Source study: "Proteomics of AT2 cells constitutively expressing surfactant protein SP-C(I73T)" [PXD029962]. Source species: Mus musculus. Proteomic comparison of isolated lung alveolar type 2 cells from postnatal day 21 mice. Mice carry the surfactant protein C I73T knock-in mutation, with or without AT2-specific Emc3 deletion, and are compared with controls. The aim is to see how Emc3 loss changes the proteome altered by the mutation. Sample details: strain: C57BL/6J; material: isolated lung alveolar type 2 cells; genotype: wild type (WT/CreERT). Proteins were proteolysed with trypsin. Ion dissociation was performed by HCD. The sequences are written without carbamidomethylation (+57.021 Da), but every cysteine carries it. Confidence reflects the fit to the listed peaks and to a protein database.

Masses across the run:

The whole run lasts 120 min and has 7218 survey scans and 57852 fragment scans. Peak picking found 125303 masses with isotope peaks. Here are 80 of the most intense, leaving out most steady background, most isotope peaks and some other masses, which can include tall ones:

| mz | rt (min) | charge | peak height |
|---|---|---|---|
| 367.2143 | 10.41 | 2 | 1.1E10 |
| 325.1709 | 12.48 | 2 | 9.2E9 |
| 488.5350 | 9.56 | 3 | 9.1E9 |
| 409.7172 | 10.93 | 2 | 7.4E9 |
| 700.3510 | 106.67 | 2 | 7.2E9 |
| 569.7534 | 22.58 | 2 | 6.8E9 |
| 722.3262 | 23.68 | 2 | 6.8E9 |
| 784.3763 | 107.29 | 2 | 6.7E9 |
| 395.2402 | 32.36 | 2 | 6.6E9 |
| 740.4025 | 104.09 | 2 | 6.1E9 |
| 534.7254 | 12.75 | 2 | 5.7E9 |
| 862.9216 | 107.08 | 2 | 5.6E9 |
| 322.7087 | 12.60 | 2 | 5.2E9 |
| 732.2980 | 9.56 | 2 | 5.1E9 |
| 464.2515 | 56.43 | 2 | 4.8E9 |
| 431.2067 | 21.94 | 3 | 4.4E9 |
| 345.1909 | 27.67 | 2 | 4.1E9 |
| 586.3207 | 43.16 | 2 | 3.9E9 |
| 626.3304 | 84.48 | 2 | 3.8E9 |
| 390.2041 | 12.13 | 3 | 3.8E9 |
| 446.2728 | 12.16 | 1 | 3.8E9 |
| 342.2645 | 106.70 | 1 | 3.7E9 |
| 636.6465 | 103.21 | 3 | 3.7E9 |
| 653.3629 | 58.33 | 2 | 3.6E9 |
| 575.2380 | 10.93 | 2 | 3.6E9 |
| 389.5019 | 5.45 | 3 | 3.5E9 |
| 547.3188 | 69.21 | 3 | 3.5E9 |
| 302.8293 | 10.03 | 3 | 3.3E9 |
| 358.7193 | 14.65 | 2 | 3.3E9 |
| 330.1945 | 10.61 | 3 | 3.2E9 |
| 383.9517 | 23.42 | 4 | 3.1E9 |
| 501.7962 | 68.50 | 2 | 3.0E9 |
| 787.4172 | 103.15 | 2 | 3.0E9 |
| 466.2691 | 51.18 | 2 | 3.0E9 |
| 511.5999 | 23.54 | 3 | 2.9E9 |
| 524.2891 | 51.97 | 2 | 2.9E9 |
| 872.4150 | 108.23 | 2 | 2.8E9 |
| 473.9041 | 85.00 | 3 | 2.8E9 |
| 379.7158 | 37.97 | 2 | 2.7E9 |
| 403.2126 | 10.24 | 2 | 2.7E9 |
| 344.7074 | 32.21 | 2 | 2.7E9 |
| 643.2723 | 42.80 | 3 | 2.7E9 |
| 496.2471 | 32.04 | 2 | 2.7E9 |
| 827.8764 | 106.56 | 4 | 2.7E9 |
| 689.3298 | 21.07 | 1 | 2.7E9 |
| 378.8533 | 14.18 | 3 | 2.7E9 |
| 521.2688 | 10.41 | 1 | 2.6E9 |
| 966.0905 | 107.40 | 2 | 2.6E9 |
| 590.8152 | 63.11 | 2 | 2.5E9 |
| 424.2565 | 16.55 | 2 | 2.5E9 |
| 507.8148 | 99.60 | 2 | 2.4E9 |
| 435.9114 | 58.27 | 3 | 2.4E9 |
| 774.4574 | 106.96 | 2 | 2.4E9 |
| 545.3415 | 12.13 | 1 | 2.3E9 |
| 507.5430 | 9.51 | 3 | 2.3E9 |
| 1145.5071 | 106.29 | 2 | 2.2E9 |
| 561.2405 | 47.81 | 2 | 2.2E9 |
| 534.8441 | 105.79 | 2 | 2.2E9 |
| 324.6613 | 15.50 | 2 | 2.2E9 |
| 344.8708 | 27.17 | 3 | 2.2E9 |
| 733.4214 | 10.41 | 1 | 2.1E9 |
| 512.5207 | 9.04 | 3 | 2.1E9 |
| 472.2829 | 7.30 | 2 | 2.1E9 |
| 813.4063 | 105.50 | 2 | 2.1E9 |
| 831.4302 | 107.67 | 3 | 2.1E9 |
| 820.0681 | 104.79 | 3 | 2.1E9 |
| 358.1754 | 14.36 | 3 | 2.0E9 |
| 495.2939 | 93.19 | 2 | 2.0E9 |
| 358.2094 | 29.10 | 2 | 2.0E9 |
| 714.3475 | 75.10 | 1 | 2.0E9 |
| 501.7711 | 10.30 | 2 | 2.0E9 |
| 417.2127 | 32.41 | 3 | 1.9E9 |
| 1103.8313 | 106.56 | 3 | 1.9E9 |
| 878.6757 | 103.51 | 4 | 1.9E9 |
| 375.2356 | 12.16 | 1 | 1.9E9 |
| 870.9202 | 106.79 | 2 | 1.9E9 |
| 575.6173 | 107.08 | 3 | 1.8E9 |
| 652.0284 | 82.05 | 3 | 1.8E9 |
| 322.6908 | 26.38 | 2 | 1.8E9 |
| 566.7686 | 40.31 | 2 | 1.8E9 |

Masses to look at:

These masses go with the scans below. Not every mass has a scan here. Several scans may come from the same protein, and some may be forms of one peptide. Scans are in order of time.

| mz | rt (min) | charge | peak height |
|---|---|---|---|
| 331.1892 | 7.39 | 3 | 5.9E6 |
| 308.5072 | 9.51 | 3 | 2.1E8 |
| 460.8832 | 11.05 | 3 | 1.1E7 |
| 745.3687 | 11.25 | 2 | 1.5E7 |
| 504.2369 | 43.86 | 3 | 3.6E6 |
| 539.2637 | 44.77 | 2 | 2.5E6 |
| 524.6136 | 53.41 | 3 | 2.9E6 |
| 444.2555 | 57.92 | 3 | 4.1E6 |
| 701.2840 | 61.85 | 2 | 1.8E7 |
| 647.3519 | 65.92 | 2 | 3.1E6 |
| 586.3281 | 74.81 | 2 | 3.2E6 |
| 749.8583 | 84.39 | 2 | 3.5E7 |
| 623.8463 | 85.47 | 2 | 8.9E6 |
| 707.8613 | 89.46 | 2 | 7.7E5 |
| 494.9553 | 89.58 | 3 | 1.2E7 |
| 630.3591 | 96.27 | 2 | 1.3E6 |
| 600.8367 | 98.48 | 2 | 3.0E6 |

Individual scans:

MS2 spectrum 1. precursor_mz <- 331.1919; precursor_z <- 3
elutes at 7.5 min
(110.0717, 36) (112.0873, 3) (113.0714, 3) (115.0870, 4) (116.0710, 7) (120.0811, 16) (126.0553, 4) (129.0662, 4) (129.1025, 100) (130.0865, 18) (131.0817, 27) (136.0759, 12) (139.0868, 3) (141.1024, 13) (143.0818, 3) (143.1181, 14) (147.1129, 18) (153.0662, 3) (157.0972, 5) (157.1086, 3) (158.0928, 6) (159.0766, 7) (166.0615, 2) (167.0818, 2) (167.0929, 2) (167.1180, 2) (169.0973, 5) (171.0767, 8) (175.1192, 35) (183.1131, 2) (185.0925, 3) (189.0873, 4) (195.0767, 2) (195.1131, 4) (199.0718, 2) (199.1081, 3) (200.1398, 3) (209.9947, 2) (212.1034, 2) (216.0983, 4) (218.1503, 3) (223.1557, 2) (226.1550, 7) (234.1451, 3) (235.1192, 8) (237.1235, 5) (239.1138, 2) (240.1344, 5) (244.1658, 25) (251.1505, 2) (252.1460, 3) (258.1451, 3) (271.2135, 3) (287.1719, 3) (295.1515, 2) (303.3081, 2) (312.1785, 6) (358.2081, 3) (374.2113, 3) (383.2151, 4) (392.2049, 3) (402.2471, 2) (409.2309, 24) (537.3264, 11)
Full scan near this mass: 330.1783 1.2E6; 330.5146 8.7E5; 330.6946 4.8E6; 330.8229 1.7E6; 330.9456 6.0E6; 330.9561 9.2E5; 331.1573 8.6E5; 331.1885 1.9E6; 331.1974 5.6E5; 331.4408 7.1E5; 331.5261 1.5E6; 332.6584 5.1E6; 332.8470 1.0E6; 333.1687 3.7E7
What each peak is: y1 +K (147.1129), y2 +P (244.1658), y3 +N (358.2081), b2++ +KK (129.1025), y1-NH3 (130.0865), y2-H2O (226.1550), y4-H2O++ (235.1192), F immonium (120.0811)
Proposed peptides:
1. KKFTENPK (85%)
Protein: Hydroxyacyl-coenzyme A dehydrogenase, mitochondrial (Hadh, Q61425)

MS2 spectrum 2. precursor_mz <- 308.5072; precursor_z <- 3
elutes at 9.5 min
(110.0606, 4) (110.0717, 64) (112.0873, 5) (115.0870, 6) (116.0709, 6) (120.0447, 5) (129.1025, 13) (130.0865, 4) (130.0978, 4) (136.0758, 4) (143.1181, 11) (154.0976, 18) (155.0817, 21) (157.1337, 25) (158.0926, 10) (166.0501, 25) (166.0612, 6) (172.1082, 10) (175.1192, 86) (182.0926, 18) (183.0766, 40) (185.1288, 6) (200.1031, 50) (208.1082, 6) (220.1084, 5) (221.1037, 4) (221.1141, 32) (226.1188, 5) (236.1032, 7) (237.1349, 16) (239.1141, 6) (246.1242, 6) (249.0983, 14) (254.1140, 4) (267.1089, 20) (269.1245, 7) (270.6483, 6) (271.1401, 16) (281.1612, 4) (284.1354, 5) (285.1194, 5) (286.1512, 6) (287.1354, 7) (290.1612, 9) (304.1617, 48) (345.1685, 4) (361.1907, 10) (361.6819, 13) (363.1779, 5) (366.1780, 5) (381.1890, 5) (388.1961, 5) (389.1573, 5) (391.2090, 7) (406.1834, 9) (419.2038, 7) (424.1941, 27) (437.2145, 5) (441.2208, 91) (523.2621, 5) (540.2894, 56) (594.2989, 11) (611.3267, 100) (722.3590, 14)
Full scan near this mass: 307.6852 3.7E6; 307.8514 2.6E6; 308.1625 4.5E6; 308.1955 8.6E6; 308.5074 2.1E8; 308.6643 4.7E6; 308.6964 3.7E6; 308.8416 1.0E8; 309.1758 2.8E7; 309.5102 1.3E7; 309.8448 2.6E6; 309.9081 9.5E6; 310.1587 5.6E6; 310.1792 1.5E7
What each peak is: y1 +R (175.1192), y2 +E (304.1617), y3 +H (441.2208), y3++ (221.1141), y4 +V (540.2894), y4++ (270.6483), y5 +A (611.3267), b2 +LA (185.1288), y1-NH3 (158.0926), y2-H2O (286.1512), y2-NH3 (287.1354), y3-NH3 (424.1941), y4-NH3 (523.2621), y5-NH3 (594.2989), y6-NH3 (722.3590), y6-H2O++ (361.1907), y6-NH3++ (361.6819), a2 (157.1337), internal-AQ-CO (172.1082), internal-AQ (200.1031), internal-VH (237.1349), internal-HE-CO (239.1141), internal-HE-H2O (249.0983), internal-HE (267.1089), internal-AQA (271.1401), internal-VHE (366.1780), internal-AVHE (437.2145), H immonium (110.0717), R-NH3 immonium (112.0873)
Proposed peptides:
1. LAQAVHER (99%)
Protein: Acyl-coenzyme A thioesterase 2, mitochondrial (Acot2, Q9QYR9)

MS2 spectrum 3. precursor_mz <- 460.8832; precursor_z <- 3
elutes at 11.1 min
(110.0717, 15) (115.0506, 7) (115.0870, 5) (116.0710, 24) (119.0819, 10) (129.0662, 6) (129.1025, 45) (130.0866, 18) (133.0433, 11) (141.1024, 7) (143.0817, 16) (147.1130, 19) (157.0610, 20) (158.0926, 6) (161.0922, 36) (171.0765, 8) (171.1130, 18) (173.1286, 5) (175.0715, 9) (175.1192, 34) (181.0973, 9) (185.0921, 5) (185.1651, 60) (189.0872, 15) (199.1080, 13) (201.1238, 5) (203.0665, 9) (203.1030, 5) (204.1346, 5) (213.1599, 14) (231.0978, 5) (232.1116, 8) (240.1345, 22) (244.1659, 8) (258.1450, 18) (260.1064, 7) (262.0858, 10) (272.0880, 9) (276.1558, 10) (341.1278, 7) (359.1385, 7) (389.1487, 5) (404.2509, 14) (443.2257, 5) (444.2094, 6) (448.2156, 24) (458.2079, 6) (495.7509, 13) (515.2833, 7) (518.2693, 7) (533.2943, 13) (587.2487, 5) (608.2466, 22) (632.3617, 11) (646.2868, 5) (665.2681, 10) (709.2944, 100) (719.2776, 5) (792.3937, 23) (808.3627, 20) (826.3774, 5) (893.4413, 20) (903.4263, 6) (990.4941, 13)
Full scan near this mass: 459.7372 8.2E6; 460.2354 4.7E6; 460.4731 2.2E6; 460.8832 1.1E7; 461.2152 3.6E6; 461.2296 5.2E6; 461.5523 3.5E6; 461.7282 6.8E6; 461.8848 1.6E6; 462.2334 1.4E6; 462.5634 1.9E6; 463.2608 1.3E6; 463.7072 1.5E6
What each peak is: y1 +K (147.1130), y2 +E (276.1558), y3 +K (404.2509), y4 +E (533.2943), y5 +V (632.3617), y6 +C (792.3937), y7 +T (893.4413), y8 +P (990.4941), y8++ (495.7509), b2 +TS (189.0872), y1-H2O (129.1025), y1-NH3 (130.0866), y2-H2O (258.1450), y4-H2O (515.2833), b2-H2O (171.0765), a2 (161.0922), internal-PTC-H2O (341.1278), internal-PTC (359.1385), internal-CVE (389.1487), internal-PTCV (458.2079), internal-PTCVE (587.2487), C(cam) immonium (133.0433)
Proposed peptides:
1. TSSDPTCVEKEK (99%)
Protein: Exportin-1 (Xpo1, Q6P5F9)

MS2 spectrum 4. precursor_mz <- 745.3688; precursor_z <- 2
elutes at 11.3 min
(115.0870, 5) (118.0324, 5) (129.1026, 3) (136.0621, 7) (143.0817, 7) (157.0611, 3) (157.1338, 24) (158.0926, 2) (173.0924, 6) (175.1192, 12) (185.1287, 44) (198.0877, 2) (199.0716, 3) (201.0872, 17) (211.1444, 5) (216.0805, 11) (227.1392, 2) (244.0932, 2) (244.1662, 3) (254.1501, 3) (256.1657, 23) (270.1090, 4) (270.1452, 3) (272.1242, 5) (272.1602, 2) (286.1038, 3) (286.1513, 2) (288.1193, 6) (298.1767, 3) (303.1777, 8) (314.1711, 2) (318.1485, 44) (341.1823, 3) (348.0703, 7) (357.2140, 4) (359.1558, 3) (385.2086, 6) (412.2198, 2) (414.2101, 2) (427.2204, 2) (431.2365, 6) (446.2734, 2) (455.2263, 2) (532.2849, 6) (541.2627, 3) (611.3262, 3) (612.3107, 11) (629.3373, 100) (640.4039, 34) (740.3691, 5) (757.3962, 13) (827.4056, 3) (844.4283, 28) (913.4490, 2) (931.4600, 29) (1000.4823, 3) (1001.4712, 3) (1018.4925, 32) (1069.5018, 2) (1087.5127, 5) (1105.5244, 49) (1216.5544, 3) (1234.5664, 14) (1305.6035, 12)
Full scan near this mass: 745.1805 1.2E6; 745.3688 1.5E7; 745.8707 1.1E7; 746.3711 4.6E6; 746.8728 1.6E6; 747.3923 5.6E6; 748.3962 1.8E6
What each peak is: y1 +R (175.1192), y2 +Q (303.1777), y3 +Q (431.2365), y4 +T (532.2849), y5 +P (629.3373), y6 +Q (757.3962), y7 +S (844.4283), y8 +S (931.4600), y9 +S (1018.4925), y10 +S (1105.5244), y11 +E (1234.5664), y12 +A (1305.6035), b2 +LA (185.1287), b3 +A (256.1657), b4 +E (385.2086), y1-NH3 (158.0926), y2-NH3 (286.1513), y3-NH3 (414.2101), y5-H2O (611.3262), y5-NH3 (612.3107), y6-NH3 (740.3691), y7-NH3 (827.4056), y8-H2O (913.4490), y9-H2O (1000.4823), y9-NH3 (1001.4712), y10-H2O (1087.5127), y11-H2O (1216.5544), b6-H2O (541.2627), a2 (157.1338), a4 (357.2140), internal-AA-CO (115.0870), internal-AA (143.0817), internal-AE-CO (173.0924), internal-AE (201.0872), internal-AES-H2O (270.1090), internal-AAE (272.1242), internal-AES (288.1193), internal-AAES (359.1558), internal-QPTQ (455.2263)
Proposed peptides:
1. LAAESSSSQPTQQR (99%)
Protein: Dystrobrevin alpha (Dtna, Q9D2N4)

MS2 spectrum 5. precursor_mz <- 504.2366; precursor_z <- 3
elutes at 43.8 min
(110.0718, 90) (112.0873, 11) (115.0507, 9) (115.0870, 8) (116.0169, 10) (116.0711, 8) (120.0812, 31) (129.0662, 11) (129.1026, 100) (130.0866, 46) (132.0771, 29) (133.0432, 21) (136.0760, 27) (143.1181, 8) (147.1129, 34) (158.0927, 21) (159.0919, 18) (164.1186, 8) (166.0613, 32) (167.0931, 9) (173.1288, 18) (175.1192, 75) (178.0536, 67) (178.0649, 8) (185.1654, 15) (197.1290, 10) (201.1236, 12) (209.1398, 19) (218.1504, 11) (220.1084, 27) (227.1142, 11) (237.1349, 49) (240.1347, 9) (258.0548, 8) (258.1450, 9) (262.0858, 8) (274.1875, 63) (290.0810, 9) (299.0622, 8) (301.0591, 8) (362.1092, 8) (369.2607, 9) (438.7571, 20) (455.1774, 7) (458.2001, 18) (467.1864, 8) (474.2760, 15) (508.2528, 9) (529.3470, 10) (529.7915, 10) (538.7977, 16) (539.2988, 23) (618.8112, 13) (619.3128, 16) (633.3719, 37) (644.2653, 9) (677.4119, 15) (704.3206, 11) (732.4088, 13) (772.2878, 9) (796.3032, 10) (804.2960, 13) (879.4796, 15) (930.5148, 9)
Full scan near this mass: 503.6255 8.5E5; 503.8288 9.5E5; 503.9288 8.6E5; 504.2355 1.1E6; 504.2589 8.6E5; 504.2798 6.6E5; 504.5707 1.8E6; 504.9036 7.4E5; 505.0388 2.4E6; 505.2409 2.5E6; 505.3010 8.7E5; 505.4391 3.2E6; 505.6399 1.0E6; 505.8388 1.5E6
What each peak is: y1 +R (175.1192), y5 (633.3719), y7++ +SR (438.7571), y8++ +A (474.2760), y9++ +E (538.7977), y10++ +C (618.8112), y1-NH3 (158.0927), y8-NH3 (930.5148), y9-H2O++ (529.7915), b2-NH3 (258.0548), R-NH3 immonium (112.0873), F immonium (120.0812), C(cam) immonium (133.0432), y10++ M+1 (619.3128)
Proposed peptides:
1. NCCEASRPFTLR (99%)
Protein: Phospholipid scramblase 2 (Plscr2, Q9DCW2)

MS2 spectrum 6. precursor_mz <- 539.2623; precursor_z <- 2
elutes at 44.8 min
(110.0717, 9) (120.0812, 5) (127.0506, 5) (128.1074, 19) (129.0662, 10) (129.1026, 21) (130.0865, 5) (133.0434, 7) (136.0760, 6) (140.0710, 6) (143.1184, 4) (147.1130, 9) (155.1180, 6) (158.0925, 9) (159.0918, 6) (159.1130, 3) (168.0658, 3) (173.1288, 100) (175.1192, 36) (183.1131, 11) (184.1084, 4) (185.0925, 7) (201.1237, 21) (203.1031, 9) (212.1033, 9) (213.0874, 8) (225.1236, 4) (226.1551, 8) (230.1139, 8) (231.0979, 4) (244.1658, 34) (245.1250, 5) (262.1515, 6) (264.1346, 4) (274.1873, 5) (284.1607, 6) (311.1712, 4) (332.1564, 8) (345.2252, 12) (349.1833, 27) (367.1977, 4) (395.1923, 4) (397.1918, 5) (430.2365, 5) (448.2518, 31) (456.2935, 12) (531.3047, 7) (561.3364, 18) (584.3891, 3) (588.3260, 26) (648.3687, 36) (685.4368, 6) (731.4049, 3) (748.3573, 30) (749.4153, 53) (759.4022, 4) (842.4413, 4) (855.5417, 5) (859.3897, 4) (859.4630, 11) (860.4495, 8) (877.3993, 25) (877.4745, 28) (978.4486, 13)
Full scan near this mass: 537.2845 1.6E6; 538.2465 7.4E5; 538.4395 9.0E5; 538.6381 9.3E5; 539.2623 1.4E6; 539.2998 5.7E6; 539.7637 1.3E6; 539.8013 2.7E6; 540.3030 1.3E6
What each peak is: y1 +R (175.1192), y2 +V (274.1873), y3 +A (345.2252), y4 +W (531.3047), y5 +G (588.3260), y6 +C (748.3573), y7 +E (877.3993), y8 +T (978.4486), b2 +VT (201.1237), y1-NH3 (158.0925), y7-H2O (859.3897), b2-H2O (183.1131), a2 (173.1288), C(cam) immonium (133.0434), W immonium (159.0918)
Proposed peptides:
1. VTECGWAVR (99%)
Protein: Cyclin-G-associated kinase (Gak, Q99KY4)
Likely co-fragmented peptide: SLQTSLVSSR/2 at m/z 539.30, with y2 (262.1515), y3 (349.1833), y4 (448.2518), y5 (561.3364), y6 (648.3687), y7 (749.4153), y8 (877.4745)

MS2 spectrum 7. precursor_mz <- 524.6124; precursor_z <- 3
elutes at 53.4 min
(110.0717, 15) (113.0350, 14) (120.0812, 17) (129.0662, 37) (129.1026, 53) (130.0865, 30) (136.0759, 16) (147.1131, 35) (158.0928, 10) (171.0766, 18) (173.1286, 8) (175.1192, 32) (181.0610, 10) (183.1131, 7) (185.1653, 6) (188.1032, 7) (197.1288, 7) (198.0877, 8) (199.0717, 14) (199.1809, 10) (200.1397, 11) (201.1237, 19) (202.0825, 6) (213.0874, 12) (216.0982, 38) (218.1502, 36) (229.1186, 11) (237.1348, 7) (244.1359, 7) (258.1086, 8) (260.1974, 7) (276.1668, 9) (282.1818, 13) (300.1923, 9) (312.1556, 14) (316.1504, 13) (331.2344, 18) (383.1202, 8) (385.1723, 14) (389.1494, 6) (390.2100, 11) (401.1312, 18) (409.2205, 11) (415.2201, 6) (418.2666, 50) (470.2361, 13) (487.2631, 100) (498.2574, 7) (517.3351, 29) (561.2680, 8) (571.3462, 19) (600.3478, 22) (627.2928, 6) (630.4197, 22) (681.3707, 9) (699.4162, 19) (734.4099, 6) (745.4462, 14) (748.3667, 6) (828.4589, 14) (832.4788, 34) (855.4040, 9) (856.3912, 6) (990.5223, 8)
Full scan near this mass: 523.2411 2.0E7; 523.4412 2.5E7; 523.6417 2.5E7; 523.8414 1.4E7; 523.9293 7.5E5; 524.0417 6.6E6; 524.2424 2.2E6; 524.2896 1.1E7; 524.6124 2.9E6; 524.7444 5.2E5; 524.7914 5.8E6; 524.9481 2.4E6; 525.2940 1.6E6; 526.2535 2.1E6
What each peak is: y1 +R (175.1192), y3 +SQ (390.2100), y4 +P (487.2631), y4++ (244.1359), y5 +L (600.3478), y6 +V (699.4162), y7 +E (828.4589), y1-NH3 (158.0928), y4-NH3 (470.2361), b6-H2O (627.2928), b8-H2O (855.4040), b8-NH3 (856.3912), internal-AGE (258.1086), internal-AGEM (389.1494)
Proposed peptides:
1. QKAGEMVEVLPSQR (90%)
Protein: SEC14-like protein 4 (Sec14l4, Q8R0F9)
Likely co-fragmented peptide: TNSDLVSLAK/2 at m/z 524.29, with y1 (147.1131), b2 (216.0982), y2 (218.1502), y3 (331.2344), y4 (418.2666), y5 (517.3351), y6 (630.4197), y7 (745.4462), y8 (832.4788)

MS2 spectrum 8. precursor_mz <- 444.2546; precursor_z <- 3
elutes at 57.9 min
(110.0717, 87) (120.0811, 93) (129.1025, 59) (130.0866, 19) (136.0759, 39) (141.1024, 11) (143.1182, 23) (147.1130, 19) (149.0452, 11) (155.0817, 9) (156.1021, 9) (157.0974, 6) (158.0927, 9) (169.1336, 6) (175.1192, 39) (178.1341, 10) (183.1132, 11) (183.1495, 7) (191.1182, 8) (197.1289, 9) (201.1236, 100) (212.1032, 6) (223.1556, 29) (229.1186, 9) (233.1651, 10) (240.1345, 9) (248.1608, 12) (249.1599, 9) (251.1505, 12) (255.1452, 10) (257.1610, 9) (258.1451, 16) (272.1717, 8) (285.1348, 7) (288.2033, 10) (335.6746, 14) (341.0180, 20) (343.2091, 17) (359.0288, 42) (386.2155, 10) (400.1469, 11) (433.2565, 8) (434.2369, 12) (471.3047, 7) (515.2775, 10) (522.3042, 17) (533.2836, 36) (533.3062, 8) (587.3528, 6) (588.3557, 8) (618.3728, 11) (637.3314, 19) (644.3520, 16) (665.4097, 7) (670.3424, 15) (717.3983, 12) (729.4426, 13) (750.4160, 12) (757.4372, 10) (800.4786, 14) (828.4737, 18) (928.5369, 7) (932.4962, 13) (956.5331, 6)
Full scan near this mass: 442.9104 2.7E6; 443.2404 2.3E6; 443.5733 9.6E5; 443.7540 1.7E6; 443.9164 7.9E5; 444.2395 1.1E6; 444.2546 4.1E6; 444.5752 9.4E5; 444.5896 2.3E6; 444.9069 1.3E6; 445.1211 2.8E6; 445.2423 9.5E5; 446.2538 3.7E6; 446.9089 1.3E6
What each peak is: y1 +K (147.1130), b2 +DL (229.1186), y1-H2O (129.1025), y1-NH3 (130.0866), y2-H2O (257.1610), y2-NH3 (258.1451), b5-NH3 (644.3520), a2 (201.1236), Y immonium (136.0759)
Proposed peptides:
1. DLYIRPNIAQK (60%)
Protein: FACT complex subunit SPT16 (Supt16h, Q920B9), if the peptide is right

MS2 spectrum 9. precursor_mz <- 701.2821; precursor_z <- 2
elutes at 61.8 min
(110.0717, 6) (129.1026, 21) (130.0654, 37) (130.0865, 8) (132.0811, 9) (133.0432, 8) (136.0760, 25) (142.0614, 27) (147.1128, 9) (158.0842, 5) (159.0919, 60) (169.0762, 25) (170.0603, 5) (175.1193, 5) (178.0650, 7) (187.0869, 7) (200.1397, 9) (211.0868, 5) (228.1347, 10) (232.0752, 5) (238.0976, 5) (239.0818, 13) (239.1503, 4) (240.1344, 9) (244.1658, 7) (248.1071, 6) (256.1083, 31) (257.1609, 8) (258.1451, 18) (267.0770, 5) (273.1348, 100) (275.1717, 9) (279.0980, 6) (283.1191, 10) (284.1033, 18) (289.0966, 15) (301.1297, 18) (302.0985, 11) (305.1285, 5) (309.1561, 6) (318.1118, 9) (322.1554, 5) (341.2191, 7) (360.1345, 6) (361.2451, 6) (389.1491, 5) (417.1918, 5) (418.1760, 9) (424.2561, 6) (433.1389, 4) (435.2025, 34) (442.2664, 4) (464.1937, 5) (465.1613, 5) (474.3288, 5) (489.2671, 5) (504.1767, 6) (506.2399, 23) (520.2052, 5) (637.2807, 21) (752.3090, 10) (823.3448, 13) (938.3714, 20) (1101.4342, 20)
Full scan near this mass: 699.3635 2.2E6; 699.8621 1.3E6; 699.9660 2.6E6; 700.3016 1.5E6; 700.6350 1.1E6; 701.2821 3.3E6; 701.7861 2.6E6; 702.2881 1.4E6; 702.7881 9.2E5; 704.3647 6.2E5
What each peak is: y1 +K (147.1128), y2 +Q (275.1717), y3 +C (435.2025), y4 +A (506.2399), y5 +M (637.2807), y6 +D (752.3090), y7 +A (823.3448), y8 +D (938.3714), y9 +Y (1101.4342), b2 +NW (301.1297), b3 +Y (464.1937), y1-H2O (129.1026), y1-NH3 (130.0865), y2-H2O (257.1609), y2-NH3 (258.1451), y3-H2O (417.1918), y3-NH3 (418.1760), b2-H2O (283.1191), b2-NH3 (284.1033), a2 (273.1348), internal-AC (232.0752), internal-YD (279.0980), internal-CQ (289.0966), internal-DAD (302.0985), internal-ADM (318.1118), internal-ACQ (360.1345), internal-ADMA (389.1491), internal-DADM (433.1389), internal-YDAD (465.1613), C(cam) immonium (133.0432), Y immonium (136.0760), W immonium (159.0919)
Proposed peptides:
1. NWYDADMACQK (99%)
Protein: Regenerating islet-derived protein 3-gamma (Reg3g, O09049)

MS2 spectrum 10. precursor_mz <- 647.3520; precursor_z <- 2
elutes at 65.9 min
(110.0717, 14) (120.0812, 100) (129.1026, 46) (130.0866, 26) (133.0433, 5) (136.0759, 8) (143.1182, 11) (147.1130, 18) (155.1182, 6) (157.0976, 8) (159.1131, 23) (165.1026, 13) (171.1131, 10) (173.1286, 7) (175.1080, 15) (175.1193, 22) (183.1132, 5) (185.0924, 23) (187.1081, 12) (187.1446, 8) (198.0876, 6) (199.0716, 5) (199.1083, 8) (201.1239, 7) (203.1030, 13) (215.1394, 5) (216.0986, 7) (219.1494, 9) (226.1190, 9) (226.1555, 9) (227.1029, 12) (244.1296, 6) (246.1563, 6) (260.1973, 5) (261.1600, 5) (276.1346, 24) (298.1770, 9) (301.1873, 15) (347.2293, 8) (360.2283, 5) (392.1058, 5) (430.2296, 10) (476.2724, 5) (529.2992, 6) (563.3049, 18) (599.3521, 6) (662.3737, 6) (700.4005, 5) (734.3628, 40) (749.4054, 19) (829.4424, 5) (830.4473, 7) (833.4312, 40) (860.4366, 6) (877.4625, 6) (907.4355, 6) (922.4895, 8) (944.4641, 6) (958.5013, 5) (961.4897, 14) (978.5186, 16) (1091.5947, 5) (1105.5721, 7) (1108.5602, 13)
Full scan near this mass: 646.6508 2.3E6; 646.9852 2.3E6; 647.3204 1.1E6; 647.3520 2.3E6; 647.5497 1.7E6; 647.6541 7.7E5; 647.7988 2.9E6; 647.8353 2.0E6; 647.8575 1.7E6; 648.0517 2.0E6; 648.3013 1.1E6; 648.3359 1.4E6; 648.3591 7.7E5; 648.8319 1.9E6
What each peak is: y1 +K (147.1130), y2 +L (260.1973), y3 +S (347.2293), y4 +E (476.2724), y5 +S (563.3049), y6 +V (662.3737), y7 +S (749.4054), y8 +Q (877.4625), y9 +T (978.5186), y10 +L (1091.5947), b2 +TT (203.1030), y1-H2O (129.1026), y1-NH3 (130.0866), y8-NH3 (860.4366), y8-H2O++ (430.2296), y9-NH3 (961.4897), b2-H2O (185.0924), b3-H2O (298.1770), a2 (175.1080)
Proposed peptides:
1. TTLTQSVSESLK (99%)
Protein: UMP-CMP kinase 2, mitochondrial (Cmpk2, Q3U5Q7)

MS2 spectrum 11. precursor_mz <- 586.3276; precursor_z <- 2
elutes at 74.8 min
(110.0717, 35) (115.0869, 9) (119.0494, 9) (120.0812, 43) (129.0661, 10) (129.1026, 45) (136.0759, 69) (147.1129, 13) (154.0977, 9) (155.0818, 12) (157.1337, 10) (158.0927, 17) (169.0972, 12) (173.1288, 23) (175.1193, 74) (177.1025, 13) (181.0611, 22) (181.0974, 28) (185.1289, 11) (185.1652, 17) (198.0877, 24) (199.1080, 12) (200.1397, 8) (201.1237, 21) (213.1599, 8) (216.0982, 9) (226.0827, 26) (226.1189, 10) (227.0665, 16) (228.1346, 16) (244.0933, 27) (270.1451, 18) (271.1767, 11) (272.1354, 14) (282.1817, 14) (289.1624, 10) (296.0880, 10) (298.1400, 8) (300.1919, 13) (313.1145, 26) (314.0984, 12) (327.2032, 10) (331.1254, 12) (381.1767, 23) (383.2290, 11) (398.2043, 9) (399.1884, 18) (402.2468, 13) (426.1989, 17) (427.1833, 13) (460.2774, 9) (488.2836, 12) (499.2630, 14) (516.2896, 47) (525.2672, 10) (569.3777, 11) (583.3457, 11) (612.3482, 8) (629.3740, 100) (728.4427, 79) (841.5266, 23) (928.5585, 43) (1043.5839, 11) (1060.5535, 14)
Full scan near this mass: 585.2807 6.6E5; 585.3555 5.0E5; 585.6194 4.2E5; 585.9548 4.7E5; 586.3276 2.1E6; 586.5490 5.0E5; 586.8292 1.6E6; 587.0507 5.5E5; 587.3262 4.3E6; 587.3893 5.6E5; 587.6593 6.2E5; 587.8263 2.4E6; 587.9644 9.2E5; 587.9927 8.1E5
What each peak is: y1 +R (175.1193), y2 +N (289.1624), y3 +L (402.2468), y4 +N (516.2896), y5 +I (629.3740), y6 +V (728.4427), y7 +L (841.5266), y8 +S (928.5585), y9 +D (1043.5839), b2 +QD (244.0933), b3 +S (331.1254), y1-NH3 (158.0927), y2-NH3 (272.1354), y4-NH3 (499.2630), y5-NH3 (612.3482), b2-H2O (226.0827), b2-NH3 (227.0665), b3-H2O (313.1145), b3-NH3 (314.0984), b4-H2O (426.1989), b4-NH3 (427.1833), b5-H2O (525.2672), a2 (216.0982), internal-SL-CO (173.1288), internal-LV-CO (185.1652), internal-IN-CO (200.1397), internal-SL (201.1237), internal-LV (213.1599), internal-IN (228.1346), internal-SLV-H2O (282.1817), internal-SLV (300.1919), internal-VIN (327.2032)
Proposed peptides:
1. QDSLVINLNR (99%)
Protein: FACT complex subunit SPT16 (Supt16h, Q920B9)

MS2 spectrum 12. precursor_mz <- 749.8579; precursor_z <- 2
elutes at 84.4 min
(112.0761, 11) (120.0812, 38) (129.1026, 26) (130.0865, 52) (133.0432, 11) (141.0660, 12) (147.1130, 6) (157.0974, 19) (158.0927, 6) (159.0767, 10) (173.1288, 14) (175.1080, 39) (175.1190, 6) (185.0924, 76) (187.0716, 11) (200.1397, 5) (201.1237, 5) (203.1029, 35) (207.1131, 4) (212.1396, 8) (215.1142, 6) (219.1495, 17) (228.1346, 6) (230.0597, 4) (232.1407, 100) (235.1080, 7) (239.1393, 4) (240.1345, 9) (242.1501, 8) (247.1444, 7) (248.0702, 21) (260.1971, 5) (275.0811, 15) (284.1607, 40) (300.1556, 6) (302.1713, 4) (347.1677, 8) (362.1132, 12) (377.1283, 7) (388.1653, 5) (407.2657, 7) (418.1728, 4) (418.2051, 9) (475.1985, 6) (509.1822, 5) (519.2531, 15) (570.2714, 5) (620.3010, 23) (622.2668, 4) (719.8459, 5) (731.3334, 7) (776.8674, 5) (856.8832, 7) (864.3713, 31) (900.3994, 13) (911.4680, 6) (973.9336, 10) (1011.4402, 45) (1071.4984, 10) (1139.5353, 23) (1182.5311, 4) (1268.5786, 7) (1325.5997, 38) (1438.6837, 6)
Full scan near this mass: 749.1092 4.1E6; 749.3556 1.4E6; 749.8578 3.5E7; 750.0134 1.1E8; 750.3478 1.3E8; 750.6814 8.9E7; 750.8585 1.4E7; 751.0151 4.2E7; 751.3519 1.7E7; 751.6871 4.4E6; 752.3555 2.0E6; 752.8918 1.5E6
What each peak is: y1 +K (147.1130), y2 +L (260.1971), y3 +F (407.2657), y8 (911.4680), y9 +C (1071.4984), b2 +GE (187.0716), b3 +L (300.1556), y1-H2O (129.1026), y1-NH3 (130.0865), y10-NH3 (1182.5311), a2 (159.0767), F immonium (120.0812), C(cam) immonium (133.0432)
Proposed peptides:
1. GELQCCGSSLFLK (99%)
Protein: Phospholipid-transporting ATPase ABCA3 (Abca3, Q8R420)
Likely co-fragmented peptide: TTVFSCNLGEKFDETTADGR/3 at m/z 750.01, with y1 (175.1190), b2 (203.1029), y2 (232.1407), b3 (302.1713), y3 (347.1677), y4 (418.2051), y5 (519.2531), y6 (620.3010), y8 (864.3713), y9 (1011.4402), y10 (1139.5353), y11 (1268.5786), y12 (1325.5997), y13 (1438.6837)

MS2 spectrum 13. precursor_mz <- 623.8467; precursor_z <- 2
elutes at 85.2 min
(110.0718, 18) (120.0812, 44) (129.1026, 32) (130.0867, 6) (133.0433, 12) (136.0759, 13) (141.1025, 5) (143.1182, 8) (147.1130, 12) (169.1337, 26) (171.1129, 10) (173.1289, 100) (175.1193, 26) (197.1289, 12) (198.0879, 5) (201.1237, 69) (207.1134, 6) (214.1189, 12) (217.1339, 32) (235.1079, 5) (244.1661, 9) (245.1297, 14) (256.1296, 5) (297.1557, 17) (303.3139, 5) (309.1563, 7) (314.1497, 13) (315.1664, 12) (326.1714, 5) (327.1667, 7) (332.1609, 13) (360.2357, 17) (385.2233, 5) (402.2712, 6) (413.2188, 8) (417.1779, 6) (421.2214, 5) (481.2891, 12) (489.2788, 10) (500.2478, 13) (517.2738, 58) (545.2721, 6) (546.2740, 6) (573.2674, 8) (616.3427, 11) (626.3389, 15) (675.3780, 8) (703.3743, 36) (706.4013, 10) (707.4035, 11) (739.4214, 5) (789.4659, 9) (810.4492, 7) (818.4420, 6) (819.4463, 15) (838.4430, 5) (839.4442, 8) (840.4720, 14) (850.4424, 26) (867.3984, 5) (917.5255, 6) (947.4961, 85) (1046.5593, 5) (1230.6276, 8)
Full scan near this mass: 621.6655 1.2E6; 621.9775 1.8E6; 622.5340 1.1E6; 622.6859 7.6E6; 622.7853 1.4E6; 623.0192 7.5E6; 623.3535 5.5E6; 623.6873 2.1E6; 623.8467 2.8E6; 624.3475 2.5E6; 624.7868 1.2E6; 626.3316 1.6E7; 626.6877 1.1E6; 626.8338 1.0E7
What each peak is: y1 +R (175.1193), y5 (517.2738), y6 +V (616.3427), y7 +S (703.3743), y8 +F (850.4424), y9 +P (947.4961), y10 +V (1046.5593), b2 +TV (201.1237), y5-NH3 (500.2478), a2 (173.1289), internal-VP-CO (169.1337), internal-VP (197.1289), internal-FS-CO (207.1134), internal-PF-CO (217.1339), internal-FS (235.1079), internal-PF (245.1297), internal-PGT (256.1296), internal-PFS-H2O (314.1497), internal-PFS (332.1609), F immonium (120.0812)
Proposed peptides:
1. TVVPFSVPGTSR (99%)
Protein: Phospholipid-transporting ATPase ABCA3 (Abca3, Q8R420)

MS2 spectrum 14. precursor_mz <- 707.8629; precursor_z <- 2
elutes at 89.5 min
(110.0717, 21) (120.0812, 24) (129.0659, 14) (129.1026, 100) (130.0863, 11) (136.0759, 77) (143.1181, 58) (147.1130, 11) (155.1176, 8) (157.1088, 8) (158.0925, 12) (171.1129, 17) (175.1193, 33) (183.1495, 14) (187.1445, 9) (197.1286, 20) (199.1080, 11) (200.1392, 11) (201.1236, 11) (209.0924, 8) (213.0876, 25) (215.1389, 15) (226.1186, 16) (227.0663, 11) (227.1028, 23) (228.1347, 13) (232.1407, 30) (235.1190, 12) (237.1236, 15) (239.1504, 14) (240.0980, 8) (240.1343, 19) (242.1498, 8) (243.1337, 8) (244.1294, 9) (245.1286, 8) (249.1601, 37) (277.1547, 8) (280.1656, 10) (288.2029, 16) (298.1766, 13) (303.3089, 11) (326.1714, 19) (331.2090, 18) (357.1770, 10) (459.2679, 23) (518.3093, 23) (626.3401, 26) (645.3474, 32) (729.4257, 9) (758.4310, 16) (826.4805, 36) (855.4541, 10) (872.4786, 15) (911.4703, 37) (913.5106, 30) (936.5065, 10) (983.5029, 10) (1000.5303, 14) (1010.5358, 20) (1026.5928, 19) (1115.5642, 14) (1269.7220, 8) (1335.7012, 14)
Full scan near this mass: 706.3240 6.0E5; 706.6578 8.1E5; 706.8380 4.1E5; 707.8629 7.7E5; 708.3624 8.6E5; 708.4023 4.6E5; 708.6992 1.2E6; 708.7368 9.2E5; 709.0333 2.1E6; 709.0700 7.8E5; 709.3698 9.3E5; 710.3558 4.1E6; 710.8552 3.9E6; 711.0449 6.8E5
What each peak is: y1 +R (175.1193), y2 +G (232.1407), y3 +V (331.2090), y4 +Q (459.2679), y5 +W (645.3474), y6 +L (758.4310), y7 +N (872.4786), y8 +Q (1000.5303), y9 +D (1115.5642), b2 +GL (171.1129), y1-H2O (157.1088), y1-NH3 (158.0925), y7-NH3 (855.4541), y8-NH3 (983.5029), a2 (143.1181)
Proposed peptides:
1. GLEDQNLWQVGR (99%)
Protein: Nectin-4 (Nectin4, Q8R007)

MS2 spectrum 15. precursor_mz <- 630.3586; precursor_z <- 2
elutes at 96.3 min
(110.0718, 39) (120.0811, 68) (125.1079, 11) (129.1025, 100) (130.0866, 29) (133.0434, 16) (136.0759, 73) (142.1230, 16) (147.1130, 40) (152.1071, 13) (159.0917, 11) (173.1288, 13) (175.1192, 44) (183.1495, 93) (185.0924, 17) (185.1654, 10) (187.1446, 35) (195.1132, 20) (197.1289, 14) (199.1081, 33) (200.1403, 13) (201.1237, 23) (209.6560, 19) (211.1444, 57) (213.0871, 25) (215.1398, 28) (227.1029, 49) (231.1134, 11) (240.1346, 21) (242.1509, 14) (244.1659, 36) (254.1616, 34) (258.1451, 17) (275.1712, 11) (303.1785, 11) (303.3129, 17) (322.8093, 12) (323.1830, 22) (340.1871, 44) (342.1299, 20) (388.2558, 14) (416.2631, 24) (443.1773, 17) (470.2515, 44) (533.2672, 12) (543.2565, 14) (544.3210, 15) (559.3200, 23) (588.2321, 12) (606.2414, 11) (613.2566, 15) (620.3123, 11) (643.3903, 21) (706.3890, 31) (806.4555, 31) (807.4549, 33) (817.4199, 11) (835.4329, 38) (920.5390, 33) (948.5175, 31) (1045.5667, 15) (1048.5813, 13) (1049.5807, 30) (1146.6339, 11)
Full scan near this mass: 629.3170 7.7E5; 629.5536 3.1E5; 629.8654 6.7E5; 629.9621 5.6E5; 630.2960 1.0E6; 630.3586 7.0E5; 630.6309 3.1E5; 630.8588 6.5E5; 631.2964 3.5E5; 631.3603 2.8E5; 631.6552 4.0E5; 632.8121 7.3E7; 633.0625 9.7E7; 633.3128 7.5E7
What each peak is: y1 +K (147.1130), y2 +Q (275.1712), y3 +L (388.2558), y5 +GN (559.3200), y6 +F (706.3890), y7 +E (835.4329), y8 +L (948.5175), y9 +P (1045.5667), b2 +LT (215.1398), y1-H2O (129.1025), y1-NH3 (130.0866), y2-NH3 (258.1451), y7-H2O (817.4199), b2-H2O (197.1289), a2 (187.1446), internal-PLE (340.1871), F immonium (120.0811)
Proposed peptides:
1. LTPLEFGNLQK (99%)
Protein: Mucin-2 (Muc5ac, E9QAQ8)

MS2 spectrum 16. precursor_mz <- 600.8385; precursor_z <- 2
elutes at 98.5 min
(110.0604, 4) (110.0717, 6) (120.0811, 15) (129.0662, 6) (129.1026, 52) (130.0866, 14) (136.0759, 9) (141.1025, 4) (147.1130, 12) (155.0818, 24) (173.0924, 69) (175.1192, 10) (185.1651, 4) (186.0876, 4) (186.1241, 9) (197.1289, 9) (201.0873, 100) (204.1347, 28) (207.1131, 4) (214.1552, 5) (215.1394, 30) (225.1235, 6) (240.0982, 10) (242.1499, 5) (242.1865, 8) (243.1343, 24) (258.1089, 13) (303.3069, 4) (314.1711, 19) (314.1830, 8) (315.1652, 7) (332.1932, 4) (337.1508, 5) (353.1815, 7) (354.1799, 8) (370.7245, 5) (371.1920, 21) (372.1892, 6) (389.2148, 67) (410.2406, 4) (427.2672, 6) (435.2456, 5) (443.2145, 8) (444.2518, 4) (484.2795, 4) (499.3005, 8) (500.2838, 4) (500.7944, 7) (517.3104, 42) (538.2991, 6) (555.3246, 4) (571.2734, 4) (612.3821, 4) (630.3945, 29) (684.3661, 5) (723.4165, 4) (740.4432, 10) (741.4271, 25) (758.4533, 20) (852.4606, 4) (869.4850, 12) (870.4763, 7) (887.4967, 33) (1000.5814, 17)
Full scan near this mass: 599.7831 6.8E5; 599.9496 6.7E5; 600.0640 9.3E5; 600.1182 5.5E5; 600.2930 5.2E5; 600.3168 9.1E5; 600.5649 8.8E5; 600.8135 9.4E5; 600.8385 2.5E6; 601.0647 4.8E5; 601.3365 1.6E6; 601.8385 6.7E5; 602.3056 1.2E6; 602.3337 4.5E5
What each peak is: y1 +K (147.1130), y2 +G (204.1347), y3 +Q (332.1932), y4 +G (389.2148), y5 +K (517.3104), y6 +L (630.3945), y7 +Q (758.4533), y8 +E (887.4967), y8++ (444.2518), y9 +L (1000.5814), y9++ (500.7944), b2 +AE (201.0873), b3 +L (314.1711), b4 +E (443.2145), b5 +Q (571.2734), b8++ +LKG (435.2456), y1-H2O (129.1026), y1-NH3 (130.0866), y2-H2O (186.1241), y3-H2O (314.1830), y3-NH3 (315.1652), y4-NH3 (372.1892), y5-NH3 (500.2838), y7-NH3 (741.4271), y8-NH3 (870.4763), a2 (173.0924), internal-GQ (186.0876), internal-QL-CO (214.1552), internal-EL-CO (215.1394), internal-EL-H2O (225.1235), internal-EQ-H2O (240.0982), internal-QL (242.1499), internal-LK (242.1865), internal-EL (243.1343), internal-EQ (258.1089), internal-LEQ-H2O (353.1815), internal-LEQ (371.1920), internal-QLKG (427.2672), internal-LEQL (484.2795)
Proposed peptides:
1. AELEQLKGQGK (90%)
Protein: Vimentin (Vim, P20152)

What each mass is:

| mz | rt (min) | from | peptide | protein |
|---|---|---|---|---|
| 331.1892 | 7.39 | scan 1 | KKFTENPK | Hadh |
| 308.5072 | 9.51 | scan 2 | LAQAVHER | Acot2 |
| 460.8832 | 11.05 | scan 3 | TSSDPTCVEKEK | Xpo1 |
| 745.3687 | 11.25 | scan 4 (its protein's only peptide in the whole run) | LAAESSSSQPTQQR | Dtna (rests on one peptide) |
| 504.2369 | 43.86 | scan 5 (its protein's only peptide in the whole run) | NCCEASRPFTLR | Plscr2 (rests on one peptide) |
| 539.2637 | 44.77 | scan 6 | VTECGWAVR | Gak |
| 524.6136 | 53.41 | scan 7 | QKAGEMVEVLPSQR | Sec14l4 |
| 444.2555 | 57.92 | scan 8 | DLYIRPNIAQK (uncertain) | Supt16h, if the peptide is right |
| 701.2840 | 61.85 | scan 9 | NWYDADMACQK | Reg3g |
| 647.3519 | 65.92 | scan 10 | TTLTQSVSESLK | Cmpk2 |
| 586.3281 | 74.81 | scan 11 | QDSLVINLNR | Supt16h |
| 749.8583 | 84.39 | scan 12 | GELQCCGSSLFLK | Abca3 |
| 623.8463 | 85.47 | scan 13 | TVVPFSVPGTSR | Abca3 |
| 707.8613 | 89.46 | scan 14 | GLEDQNLWQVGR | Nectin4 |
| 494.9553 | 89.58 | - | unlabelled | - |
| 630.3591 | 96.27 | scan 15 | LTPLEFGNLQK | Muc5ac |
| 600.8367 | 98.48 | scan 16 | AELEQLKGQGK | Vim |

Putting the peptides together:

- Scans 12 and 13: 2 peptides of Phospholipid-transporting ATPase ABCA3 (Abca3, Q8R420). These scans cover residues 739-751 and 966-977 of its 1704 residues.